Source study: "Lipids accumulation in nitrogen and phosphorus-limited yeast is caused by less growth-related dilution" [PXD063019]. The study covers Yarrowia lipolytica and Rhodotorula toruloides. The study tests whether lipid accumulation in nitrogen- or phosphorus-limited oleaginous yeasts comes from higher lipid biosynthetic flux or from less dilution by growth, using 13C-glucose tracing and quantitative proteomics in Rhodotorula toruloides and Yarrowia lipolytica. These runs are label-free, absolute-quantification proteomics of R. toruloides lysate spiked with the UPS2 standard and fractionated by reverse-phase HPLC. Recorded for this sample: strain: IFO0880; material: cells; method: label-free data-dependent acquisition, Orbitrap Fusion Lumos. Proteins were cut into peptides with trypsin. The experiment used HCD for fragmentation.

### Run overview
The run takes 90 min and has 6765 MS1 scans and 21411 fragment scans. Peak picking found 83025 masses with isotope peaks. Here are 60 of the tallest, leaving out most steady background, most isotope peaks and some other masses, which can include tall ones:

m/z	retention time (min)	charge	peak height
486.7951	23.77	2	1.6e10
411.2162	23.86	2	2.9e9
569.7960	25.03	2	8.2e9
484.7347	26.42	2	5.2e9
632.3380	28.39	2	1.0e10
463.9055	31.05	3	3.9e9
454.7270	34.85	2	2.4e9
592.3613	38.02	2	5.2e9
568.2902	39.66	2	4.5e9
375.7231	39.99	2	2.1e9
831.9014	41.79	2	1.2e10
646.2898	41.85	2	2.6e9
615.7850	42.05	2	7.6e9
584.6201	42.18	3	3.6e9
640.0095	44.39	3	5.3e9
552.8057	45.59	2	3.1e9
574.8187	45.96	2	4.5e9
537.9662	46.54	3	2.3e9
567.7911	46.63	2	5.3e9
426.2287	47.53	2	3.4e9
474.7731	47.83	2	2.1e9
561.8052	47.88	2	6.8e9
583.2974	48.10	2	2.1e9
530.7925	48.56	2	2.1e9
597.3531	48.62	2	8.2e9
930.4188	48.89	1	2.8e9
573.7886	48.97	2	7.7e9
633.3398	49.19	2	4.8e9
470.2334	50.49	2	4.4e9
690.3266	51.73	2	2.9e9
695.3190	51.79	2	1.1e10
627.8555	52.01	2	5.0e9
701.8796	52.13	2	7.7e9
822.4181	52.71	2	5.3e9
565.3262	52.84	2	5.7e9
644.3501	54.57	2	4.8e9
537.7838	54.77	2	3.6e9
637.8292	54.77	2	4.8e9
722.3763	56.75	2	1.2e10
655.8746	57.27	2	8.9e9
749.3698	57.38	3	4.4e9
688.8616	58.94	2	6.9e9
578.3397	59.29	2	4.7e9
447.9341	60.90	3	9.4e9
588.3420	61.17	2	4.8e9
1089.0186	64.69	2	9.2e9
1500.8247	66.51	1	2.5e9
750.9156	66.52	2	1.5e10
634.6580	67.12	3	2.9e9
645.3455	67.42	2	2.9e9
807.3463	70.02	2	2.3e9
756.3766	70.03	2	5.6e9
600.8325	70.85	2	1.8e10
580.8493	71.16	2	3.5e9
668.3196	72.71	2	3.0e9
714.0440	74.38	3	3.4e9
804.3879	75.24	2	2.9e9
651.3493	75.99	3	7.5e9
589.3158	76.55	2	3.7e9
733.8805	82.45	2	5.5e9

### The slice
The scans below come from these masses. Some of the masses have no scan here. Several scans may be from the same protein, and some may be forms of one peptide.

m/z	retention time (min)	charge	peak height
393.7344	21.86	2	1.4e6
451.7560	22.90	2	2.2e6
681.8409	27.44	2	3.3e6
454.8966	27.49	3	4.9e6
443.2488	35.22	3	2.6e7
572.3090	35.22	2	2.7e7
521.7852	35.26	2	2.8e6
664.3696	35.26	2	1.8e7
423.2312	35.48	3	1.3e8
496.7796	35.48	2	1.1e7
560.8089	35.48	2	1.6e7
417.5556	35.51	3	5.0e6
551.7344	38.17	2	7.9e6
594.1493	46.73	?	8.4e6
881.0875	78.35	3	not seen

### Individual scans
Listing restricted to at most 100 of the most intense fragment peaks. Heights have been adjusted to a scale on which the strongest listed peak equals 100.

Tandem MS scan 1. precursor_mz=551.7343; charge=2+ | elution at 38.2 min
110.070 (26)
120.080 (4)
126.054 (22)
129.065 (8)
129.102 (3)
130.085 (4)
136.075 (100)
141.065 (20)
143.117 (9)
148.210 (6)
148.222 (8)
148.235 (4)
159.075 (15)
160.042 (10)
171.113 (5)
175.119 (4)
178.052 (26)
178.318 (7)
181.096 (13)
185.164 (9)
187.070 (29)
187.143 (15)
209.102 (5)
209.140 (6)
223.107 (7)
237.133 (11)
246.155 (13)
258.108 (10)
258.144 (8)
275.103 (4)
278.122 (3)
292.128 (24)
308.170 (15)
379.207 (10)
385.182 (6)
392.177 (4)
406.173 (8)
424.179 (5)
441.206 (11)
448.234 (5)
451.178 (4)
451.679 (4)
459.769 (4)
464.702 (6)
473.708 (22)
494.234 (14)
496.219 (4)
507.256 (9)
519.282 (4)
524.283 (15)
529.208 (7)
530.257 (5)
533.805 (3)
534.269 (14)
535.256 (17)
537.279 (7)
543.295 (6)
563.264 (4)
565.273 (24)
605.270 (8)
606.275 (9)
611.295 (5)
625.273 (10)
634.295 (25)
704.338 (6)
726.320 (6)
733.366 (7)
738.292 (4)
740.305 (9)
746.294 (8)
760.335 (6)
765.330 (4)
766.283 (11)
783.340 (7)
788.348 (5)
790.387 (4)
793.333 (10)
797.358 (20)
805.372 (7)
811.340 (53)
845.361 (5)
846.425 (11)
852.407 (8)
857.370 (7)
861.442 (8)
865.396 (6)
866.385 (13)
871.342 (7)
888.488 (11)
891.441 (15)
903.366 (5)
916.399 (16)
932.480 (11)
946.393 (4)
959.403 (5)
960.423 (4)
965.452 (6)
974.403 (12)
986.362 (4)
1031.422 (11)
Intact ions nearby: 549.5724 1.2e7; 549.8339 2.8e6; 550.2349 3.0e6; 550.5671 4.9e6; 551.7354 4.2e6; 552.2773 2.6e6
Fragment ions:
mz,ion
746.294,y5
845.361,y6
916.399,y7
1031.422,y8
187.070,b2
258.108,b3
494.234,b5
565.273,b6
793.333,b7
129.065,y1-H2O
292.128,y2-H2O
159.075,a2
537.279,a6
765.330,a7
308.170,internal AVH
379.207,internal AVHA
110.070,imm H
136.075,imm Y
Ranked matches:
  ADAVHAC[+125.0477]YQ, probability 90%

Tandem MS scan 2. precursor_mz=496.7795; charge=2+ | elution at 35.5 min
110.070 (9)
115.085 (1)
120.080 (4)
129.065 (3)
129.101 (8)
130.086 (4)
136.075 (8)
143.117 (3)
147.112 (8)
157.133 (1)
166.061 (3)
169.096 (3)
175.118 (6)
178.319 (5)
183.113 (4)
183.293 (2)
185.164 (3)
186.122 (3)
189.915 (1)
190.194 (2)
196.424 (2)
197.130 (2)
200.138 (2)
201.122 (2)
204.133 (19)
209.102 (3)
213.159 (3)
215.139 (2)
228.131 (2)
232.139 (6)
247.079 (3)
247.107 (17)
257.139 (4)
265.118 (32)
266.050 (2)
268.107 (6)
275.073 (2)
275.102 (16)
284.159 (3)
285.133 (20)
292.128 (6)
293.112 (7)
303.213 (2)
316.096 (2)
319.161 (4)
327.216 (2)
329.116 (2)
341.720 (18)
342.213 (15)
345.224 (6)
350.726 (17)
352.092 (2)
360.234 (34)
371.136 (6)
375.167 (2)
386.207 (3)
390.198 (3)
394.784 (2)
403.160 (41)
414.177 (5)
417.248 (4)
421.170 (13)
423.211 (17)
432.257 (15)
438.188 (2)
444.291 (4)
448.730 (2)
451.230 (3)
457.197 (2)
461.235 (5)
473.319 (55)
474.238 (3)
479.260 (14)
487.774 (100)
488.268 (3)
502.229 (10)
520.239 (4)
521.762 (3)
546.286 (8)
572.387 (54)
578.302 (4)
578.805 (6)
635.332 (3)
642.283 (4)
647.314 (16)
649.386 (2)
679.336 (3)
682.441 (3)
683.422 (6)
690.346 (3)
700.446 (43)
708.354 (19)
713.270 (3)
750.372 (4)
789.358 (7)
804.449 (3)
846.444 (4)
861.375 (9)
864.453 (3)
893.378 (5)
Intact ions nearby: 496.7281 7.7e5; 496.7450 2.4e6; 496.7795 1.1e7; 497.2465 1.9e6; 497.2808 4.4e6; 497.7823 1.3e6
Fragment ions:
mz,ion
147.112,y1
303.213,y2
360.234,y3
473.319,y4
572.387,y5
700.446,y6
350.726,y6++
432.257,y7++
293.112,b2
421.170,b3
520.239,b4
690.346,b6
846.444,b7
129.101,y1-H2O
130.086,y1-NH3
683.422,y6-NH3
342.213,y6-NH3++
275.102,b2-H2O
403.160,b3-H2O
502.229,b4-H2O
265.118,a2
487.774,precursor-H2O++
488.268,precursor-NH3++
185.164,internal VI-CO
213.159,internal VI
292.128,internal YQ
327.216,internal IGR
136.075,imm Y
Ranked matches:
  EYQVIGRK, probability 99%

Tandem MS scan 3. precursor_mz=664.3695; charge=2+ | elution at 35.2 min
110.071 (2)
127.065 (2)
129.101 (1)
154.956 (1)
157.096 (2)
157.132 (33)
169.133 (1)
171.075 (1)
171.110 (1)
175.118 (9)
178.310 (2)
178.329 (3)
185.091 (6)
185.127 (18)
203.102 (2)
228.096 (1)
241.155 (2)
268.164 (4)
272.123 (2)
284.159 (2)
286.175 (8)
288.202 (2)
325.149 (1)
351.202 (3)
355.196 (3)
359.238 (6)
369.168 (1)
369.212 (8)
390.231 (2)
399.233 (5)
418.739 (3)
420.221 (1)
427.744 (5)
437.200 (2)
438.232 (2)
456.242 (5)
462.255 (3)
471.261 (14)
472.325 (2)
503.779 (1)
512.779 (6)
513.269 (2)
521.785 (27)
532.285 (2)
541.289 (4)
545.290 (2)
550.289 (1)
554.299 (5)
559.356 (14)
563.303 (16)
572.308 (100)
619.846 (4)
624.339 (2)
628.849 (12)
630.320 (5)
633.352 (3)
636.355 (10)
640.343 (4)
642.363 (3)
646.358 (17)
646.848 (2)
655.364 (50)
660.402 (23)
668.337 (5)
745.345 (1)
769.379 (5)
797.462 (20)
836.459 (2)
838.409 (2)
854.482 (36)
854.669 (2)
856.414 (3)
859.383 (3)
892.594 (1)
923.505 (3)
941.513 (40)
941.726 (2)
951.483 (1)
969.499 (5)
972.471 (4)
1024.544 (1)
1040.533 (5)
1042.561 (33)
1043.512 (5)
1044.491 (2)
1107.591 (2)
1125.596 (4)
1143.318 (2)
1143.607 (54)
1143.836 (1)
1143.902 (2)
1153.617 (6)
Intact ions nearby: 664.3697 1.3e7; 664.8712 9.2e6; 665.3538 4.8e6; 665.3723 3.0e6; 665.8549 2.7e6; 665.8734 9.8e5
Fragment ions:
mz,ion
175.118,y1
288.202,y2
359.238,y3
472.325,y4
559.356,y5
660.402,y6
797.462,y7
399.233,y7++
854.482,y8
427.744,y8++
941.513,y9
471.261,y9++
1042.561,y10
521.785,y10++
1143.607,y11
572.308,y11++
628.849,y12++
185.127,b2
286.175,b3
668.337,b7
769.379,b8
856.414,b9
969.499,b10
1040.533,b11
1153.617,b12
390.231,y7-H2O++
418.739,y8-H2O++
923.505,y9-H2O
462.255,y9-H2O++
1024.544,y10-H2O
512.779,y10-H2O++
1125.596,y11-H2O
563.303,y11-H2O++
619.846,y12-H2O++
268.164,b3-H2O
369.212,b4-H2O
456.242,b5-H2O
513.269,b6-H2O
838.409,b9-H2O
951.483,b10-H2O
157.132,a2
640.343,a7
655.364,precursor-H2O++
203.102,internal TT
110.071,imm H
Ranked matches:
  AITTSGHTSLAIR, probability 99%
Probably mixed in: SPVAINDPTEQR, charge 2, m/z 663.84; its peaks: b2 185.091, b3 284.159, b4 355.196, y5 630.320, y6 745.345, y7 859.383, y8 972.471, y9 1043.512

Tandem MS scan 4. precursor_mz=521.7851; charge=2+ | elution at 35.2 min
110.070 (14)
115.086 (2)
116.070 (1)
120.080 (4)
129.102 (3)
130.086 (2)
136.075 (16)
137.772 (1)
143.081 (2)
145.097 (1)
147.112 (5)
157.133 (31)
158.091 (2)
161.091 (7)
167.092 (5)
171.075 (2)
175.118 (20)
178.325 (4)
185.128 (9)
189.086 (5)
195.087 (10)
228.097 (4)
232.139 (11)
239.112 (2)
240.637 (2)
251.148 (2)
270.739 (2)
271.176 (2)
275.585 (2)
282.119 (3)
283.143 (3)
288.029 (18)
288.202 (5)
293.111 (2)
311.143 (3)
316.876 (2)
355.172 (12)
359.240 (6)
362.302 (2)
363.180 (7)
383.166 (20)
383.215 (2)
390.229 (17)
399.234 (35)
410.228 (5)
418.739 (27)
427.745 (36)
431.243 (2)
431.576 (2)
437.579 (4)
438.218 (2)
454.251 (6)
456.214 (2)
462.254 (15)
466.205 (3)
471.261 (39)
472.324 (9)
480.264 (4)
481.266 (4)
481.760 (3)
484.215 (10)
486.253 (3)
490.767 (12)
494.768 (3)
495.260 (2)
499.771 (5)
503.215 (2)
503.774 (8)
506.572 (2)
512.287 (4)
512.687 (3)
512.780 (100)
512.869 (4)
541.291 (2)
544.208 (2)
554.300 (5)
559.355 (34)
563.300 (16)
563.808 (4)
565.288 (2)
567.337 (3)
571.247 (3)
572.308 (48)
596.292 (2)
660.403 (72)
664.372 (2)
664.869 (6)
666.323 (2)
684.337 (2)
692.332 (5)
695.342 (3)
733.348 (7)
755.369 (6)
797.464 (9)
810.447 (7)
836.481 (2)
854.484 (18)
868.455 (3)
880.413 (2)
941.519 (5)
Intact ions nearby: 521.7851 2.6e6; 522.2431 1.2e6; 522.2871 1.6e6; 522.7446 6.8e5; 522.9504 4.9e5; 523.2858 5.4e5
Compared with scan 3, the neutral mass is about 285.17 Da lighter. The two peak together, so the shorter may have broken off the longer in the ion source. Recurring here: scan 3's y5, y6, y7, y7++, y8, y8++, y9 and y9++. Moved by the same mass: scan 3's b7 to 383.166 (b4 here), b8 to 484.215 (b5 here), b9 to 571.247 (b6 here), b10 to 684.337 (b7 here), b11 to 755.369 (b8 here).
Fragment ions:
mz,ion
175.118,y1
288.202,y2
359.240,y3
472.324,y4
559.355,y5
660.403,y6
797.464,y7
399.234,y7++
854.484,y8
427.745,y8++
941.519,y9
471.261,y9++
189.086,b2
383.166,b4
484.215,b5
571.247,b6
684.337,b7
755.369,b8
868.455,b9
158.091,y1-NH3
271.176,y2-NH3
390.229,y7-H2O++
836.481,y8-H2O
418.739,y8-H2O++
462.254,y9-H2O++
171.075,b2-H2O
228.097,b3-H2O
466.205,b5-H2O
666.323,b7-H2O
161.091,a2
355.172,a4
512.780,precursor-H2O++
157.133,internal LA-CO
167.092,internal GH-CO
185.128,internal LA
195.087,internal GH
239.112,internal HT
282.119,internal SGH
110.070,imm H
Ranked matches:
  TSGHTSLAIR, probability 99%

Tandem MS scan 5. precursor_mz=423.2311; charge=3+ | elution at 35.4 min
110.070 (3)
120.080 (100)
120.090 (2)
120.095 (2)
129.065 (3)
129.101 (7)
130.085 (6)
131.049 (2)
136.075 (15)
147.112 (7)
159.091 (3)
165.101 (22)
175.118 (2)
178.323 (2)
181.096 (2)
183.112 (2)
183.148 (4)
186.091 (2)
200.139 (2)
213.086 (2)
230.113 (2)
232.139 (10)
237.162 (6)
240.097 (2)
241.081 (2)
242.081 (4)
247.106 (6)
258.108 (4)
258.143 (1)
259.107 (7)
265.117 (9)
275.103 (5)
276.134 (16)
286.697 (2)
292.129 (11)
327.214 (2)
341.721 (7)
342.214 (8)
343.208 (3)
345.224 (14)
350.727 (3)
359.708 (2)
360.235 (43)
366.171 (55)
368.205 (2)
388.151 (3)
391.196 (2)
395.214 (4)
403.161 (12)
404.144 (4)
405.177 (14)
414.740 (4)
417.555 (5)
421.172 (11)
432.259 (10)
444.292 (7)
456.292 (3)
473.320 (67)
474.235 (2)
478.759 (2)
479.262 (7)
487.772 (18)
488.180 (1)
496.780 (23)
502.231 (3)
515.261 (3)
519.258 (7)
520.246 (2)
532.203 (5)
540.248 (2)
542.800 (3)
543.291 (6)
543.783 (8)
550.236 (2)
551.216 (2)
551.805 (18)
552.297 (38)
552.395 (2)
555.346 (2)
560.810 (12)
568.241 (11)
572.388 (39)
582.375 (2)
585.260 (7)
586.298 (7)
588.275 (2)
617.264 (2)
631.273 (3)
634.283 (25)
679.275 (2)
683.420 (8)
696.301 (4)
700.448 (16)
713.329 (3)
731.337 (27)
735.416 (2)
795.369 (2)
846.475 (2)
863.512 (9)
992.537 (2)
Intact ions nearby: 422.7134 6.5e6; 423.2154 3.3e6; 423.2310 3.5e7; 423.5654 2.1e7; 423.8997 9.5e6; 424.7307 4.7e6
Compared with scan 2, the neutral mass is about 275.13 Da heavier. The two peak together, so the shorter may have broken off the longer in the ion source. The peaks in common include scan 2's y1, y3, y4, y5, y6, y6++ and y7++. Moved by the same mass: that scan's b2 to 568.241 (b4 here), b3 to 696.301 (b5 here), b4 to 795.369 (b6 here).
Fragment ions:
mz,ion
147.112,y1
360.235,y3
473.320,y4
237.162,y4++
572.388,y5
286.697,y5++
700.448,y6
350.727,y6++
863.512,y7
432.259,y7++
496.780,y8++
560.810,y9++
276.134,b2
405.177,b3
568.241,b4
696.301,b5
795.369,b6
129.101,y1-H2O
130.085,y1-NH3
343.208,y3-NH3
456.292,y4-NH3
683.420,y6-NH3
342.214,y6-NH3++
487.772,y8-H2O++
551.805,y9-H2O++
552.297,y9-NH3++
259.107,b2-NH3
388.151,b3-NH3
551.216,b4-NH3
679.275,b5-NH3
540.248,a4
417.555,precursor-NH3+++
230.113,internal QE-CO
240.097,internal QE-H2O
258.108,internal QE
292.129,internal YQ
327.214,internal IGR
391.196,internal YQV
403.161,internal QEY-H2O
421.172,internal QEY
120.080,imm F
136.075,imm Y
Ranked matches:
  FQEYQVIGRK, probability 99%

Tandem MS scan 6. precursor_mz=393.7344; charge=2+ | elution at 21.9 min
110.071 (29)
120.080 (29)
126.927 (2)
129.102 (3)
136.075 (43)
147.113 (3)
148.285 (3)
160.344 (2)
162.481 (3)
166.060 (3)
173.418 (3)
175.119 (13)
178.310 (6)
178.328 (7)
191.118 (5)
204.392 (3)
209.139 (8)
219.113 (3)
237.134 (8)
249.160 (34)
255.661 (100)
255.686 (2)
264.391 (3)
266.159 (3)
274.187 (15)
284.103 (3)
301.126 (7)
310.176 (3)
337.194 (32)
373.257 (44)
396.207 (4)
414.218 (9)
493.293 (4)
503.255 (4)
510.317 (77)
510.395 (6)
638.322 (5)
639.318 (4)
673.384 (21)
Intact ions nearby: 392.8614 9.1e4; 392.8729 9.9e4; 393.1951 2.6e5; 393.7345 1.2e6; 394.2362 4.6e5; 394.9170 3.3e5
Fragment ions: none
Ranked matches: no reliable match

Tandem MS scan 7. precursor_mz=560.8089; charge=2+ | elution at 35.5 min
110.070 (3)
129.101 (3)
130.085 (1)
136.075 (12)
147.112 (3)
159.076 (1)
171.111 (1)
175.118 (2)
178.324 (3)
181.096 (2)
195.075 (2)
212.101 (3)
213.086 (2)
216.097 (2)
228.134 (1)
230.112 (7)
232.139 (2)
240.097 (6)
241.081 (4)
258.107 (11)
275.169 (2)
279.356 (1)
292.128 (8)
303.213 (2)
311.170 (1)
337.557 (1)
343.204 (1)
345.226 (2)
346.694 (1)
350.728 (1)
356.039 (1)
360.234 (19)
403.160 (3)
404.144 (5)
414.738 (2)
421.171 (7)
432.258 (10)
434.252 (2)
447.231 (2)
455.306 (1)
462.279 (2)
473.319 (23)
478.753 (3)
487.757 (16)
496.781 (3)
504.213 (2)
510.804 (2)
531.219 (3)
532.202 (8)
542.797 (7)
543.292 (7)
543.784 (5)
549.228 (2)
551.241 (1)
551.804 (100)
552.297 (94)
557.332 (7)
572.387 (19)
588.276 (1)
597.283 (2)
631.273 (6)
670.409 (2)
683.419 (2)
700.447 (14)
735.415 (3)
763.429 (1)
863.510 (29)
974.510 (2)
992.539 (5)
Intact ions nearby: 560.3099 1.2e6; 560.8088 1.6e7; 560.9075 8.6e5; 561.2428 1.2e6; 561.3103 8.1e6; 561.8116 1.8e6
Compared with scan 2, the neutral mass is about 128.06 Da heavier. The two peak together, so the shorter may have broken off the longer in the ion source. Shared peaks include scan 2's y1, y2, y3, y4, y5, y6, y6++ and y7++. Moved by the same mass: that scan's b2 to 421.171 (b3 here), b3 to 549.228 (b4 here), b7 to 974.510 (b8 here).
Fragment ions:
mz,ion
147.112,y1
303.213,y2
360.234,y3
473.319,y4
572.387,y5
700.447,y6
350.728,y6++
863.510,y7
432.258,y7++
992.539,y8
496.781,y8++
258.107,b2
421.171,b3
549.228,b4
974.510,b8
487.757,b8++
129.101,y1-H2O
130.085,y1-NH3
343.204,y3-NH3
455.306,y4-H2O
683.419,y6-NH3
240.097,b2-H2O
241.081,b2-NH3
403.160,b3-H2O
404.144,b3-NH3
531.219,b4-H2O
532.202,b4-NH3
631.273,b5-NH3
478.753,b8-H2O++
230.112,a2
551.804,precursor-H2O++
552.297,precursor-NH3++
171.111,internal IG
228.134,internal QV
292.128,internal YQ
136.075,imm Y
Ranked matches:
  QEYQVIGRK, probability 99%

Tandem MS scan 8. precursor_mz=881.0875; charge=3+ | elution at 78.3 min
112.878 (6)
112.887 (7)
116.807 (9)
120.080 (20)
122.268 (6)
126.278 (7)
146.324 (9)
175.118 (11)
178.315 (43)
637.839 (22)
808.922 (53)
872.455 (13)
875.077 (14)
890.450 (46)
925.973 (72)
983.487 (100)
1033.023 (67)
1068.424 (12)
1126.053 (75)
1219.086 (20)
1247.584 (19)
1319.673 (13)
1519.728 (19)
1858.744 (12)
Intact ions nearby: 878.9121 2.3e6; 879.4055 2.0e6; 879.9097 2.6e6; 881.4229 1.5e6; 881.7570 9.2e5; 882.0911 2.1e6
Fragment ions:
mz,ion
175.118,y1
637.839,y11++
808.922,y15++
890.450,y16++
925.973,y17++
983.487,y18++
1033.023,y19++
1126.053,y21++
1219.086,y23++
1247.584,y24++
875.077,precursor-H2O+++
120.080,imm F
Ranked matches:
  FGGEGEVDAYGGLDEGLAYLAPERR, probability 90%

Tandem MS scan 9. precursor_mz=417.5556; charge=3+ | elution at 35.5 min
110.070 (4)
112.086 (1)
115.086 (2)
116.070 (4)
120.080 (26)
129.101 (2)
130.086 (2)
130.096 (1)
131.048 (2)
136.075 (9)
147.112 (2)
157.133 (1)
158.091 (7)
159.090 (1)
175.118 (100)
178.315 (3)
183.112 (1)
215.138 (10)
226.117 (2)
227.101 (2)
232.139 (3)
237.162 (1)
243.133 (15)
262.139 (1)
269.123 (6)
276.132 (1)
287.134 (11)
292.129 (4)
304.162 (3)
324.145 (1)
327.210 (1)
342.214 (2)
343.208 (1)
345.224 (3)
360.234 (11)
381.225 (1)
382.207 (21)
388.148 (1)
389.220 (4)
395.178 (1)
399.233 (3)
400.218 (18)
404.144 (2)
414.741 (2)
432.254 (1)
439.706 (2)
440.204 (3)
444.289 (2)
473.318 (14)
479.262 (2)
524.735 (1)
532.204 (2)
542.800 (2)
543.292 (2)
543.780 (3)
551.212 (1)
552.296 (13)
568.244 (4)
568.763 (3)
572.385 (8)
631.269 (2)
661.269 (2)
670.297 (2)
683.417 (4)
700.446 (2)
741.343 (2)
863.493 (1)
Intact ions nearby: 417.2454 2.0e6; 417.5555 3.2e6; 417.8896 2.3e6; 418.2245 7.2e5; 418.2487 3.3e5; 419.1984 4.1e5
Relative to scan 5, the neutral mass is about 17.03 Da lighter. Recurring here: scan 5's y1, y3, y4, y4++, y5, y6, y7 and y7++. Shifted by that mass, divided by the ion's charge: scan 5's b3 to 388.148, b4 to 551.212, y9++ to 552.296.
Fragment ions:
mz,ion
147.112,y1
360.234,y3
473.318,y4
237.162,y4++
572.385,y5
700.446,y6
863.493,y7
432.254,y7++
552.296,y9++
388.148,b3
551.212,b4
129.101,y1-H2O
130.086,y1-NH3
343.208,y3-NH3
683.417,y6-NH3
342.214,y6-NH3++
543.292,y9-H2O++
661.269,b5-H2O
327.210,internal IGR
404.144,internal Q[-17.0265]EY
532.204,internal Q[-17.0265]EYQ
112.086,imm R-NH3
120.080,imm F
136.075,imm Y
Ranked matches:
  FQ[-17.0265]EYQVIGRK, probability 55%

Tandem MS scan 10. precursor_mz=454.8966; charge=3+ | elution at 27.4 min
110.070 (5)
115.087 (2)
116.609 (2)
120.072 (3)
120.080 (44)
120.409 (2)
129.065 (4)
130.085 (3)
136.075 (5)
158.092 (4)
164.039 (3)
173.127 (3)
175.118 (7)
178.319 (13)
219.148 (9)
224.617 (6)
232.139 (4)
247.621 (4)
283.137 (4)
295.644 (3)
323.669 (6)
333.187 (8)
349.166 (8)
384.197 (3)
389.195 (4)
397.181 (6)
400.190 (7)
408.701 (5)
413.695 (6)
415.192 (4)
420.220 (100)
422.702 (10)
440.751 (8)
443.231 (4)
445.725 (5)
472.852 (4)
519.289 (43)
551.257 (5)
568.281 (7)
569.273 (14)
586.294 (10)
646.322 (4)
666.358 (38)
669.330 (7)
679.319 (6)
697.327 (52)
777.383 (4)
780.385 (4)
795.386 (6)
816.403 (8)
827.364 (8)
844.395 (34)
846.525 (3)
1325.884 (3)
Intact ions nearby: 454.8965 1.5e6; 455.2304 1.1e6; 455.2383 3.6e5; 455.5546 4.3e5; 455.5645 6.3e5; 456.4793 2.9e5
Fragment ions:
mz,ion
175.118,y1
232.139,y2
333.187,y3
420.220,y4
519.289,y5
666.358,y6
415.192,b3
569.273,b5
697.327,b6
349.166,b6++
844.395,b7
422.702,b7++
158.092,y1-NH3
777.383,y7-NH3
389.195,y7-NH3++
397.181,b3-H2O
247.621,b4-H2O++
551.257,b5-H2O
679.319,b6-H2O
827.364,b7-NH3
413.695,b7-H2O++
669.330,a6
816.403,a7
120.080,imm F
Ranked matches:
  EREPGQFVSTGR, probability 99%

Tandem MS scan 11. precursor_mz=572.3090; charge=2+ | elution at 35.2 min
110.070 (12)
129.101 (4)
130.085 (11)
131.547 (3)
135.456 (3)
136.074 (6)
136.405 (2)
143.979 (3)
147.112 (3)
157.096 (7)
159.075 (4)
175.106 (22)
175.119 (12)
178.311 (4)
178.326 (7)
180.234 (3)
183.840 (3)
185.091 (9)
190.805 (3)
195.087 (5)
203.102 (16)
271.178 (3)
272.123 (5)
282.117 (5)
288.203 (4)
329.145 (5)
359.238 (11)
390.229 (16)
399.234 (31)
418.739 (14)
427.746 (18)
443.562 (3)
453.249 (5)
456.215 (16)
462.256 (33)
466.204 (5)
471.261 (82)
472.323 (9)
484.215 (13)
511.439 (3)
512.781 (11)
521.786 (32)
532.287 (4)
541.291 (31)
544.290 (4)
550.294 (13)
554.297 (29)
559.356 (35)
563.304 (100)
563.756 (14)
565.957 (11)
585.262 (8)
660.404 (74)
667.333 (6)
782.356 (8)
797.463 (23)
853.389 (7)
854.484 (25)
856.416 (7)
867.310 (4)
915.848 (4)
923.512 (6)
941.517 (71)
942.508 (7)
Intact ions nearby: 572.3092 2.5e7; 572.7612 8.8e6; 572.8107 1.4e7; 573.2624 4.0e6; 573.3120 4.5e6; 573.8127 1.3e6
Relative to scan 4, this peptide measures about 101.05 Da heavier. The peaks in common include that scan's y5, y6, y7, y7++, y8, y8++, y9 and y9++. Moved by the same mass: scan 4's b4 to 484.215 (b5 here), b5 to 585.262 (b6 here), b8 to 856.416 (b9 here).
Fragment ions:
mz,ion
175.119,y1
288.203,y2
359.238,y3
472.323,y4
559.356,y5
660.404,y6
797.463,y7
399.234,y7++
854.484,y8
427.746,y8++
941.517,y9
471.261,y9++
521.786,y10++
203.102,b2
484.215,b5
585.262,b6
856.416,b9
271.178,y2-NH3
390.229,y7-H2O++
418.739,y8-H2O++
923.512,y9-H2O
462.256,y9-H2O++
512.781,y10-H2O++
185.091,b2-H2O
272.123,b3-H2O
329.145,b4-H2O
466.204,b5-H2O
175.106,a2
563.304,precursor-H2O++
195.087,internal GH
282.117,internal SGH
110.070,imm H
Ranked matches:
  TTSGHTSLAIR, probability 99%

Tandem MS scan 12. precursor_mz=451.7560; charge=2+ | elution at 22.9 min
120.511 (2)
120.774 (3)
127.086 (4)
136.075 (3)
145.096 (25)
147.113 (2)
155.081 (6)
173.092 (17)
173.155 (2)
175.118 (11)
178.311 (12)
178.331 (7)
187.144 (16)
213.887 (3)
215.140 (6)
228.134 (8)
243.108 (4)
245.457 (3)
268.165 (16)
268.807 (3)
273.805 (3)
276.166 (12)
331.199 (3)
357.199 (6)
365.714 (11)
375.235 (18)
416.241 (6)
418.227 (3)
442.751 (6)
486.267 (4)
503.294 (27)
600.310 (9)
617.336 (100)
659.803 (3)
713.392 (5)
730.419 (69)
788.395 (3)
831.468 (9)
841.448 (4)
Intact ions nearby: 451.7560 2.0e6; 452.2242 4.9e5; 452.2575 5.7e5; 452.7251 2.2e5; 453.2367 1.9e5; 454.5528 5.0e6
Fragment ions:
mz,ion
175.118,y1
276.166,y2
375.235,y3
503.294,y4
617.336,y5
730.419,y6
365.714,y6++
831.468,y7
416.241,y7++
173.092,b2
486.267,y4-NH3
600.310,y5-NH3
713.392,y6-NH3
357.199,y6-NH3++
155.081,b2-H2O
268.165,b3-H2O
145.096,a2
442.751,precursor-H2O++
187.144,internal TL-CO
215.140,internal TL
228.134,internal LN
243.108,internal NQ
Ranked matches:
  ATLNQVTR, probability 99%

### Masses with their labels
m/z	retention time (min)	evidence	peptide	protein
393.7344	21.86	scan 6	not assigned	-
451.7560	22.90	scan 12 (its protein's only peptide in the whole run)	ATLNQVTR	BY PROTMAP: gi|342320993|gb|EGU12931.1| Shy11 [Rhodotorula glutinis ATCC 204091] (A0A0K3CB94) (rests on one peptide)
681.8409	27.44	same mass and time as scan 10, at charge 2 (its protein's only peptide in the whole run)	EREPGQFVSTGR	Uncharacterized protein (A0A0K3CL82) (rests on one peptide)
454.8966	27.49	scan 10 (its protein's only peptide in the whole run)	EREPGQFVSTGR	Uncharacterized protein (A0A0K3CL82) (rests on one peptide)
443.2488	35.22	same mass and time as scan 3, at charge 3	AITTSGHTSLAIR	Proteasome subunit alpha type (A0A061B9G7)
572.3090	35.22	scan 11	TTSGHTSLAIR	Proteasome subunit alpha type (A0A061B9G7)
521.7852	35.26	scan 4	TSGHTSLAIR	Proteasome subunit alpha type (A0A061B9G7)
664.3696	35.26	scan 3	AITTSGHTSLAIR	Proteasome subunit alpha type (A0A061B9G7)
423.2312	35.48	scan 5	FQEYQVIGRK	60S ribosomal protein L20 (A0A061BNJ5)
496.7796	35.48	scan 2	EYQVIGRK	60S ribosomal protein L20 (A0A061BNJ5)
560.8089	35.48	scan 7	QEYQVIGRK	60S ribosomal protein L20 (A0A061BNJ5)
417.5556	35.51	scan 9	FQ[-17.0265]EYQVIGRK (uncertain)	60S ribosomal protein L20 (A0A061BNJ5), if the peptide is right
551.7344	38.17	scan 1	ADAVHAC[+125.0477]YQ	60S ribosomal protein L20 (A0A061BNJ5)
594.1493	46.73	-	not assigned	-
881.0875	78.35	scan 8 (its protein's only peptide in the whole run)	FGGEGEVDAYGGLDEGLAYLAPERR	Uncharacterized protein (A0A0K3CAR1) (rests on one peptide)

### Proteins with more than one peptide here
- Scans 1, 2, 5 and 7: 4 peptides of 60S ribosomal protein L20 (FGENESH: predicted gene_13.173, A0A061BNJ5). These scans cover residues 4-13 and 100-108 of its 172 residues. Scan 9 may belong here too.
- Scans 3, 4 and 11: 3 peptides of Proteasome subunit alpha type (RHTO0S_08e02960g, A0A061B9G7). These scans cover residues 28-40 of its 248 residues.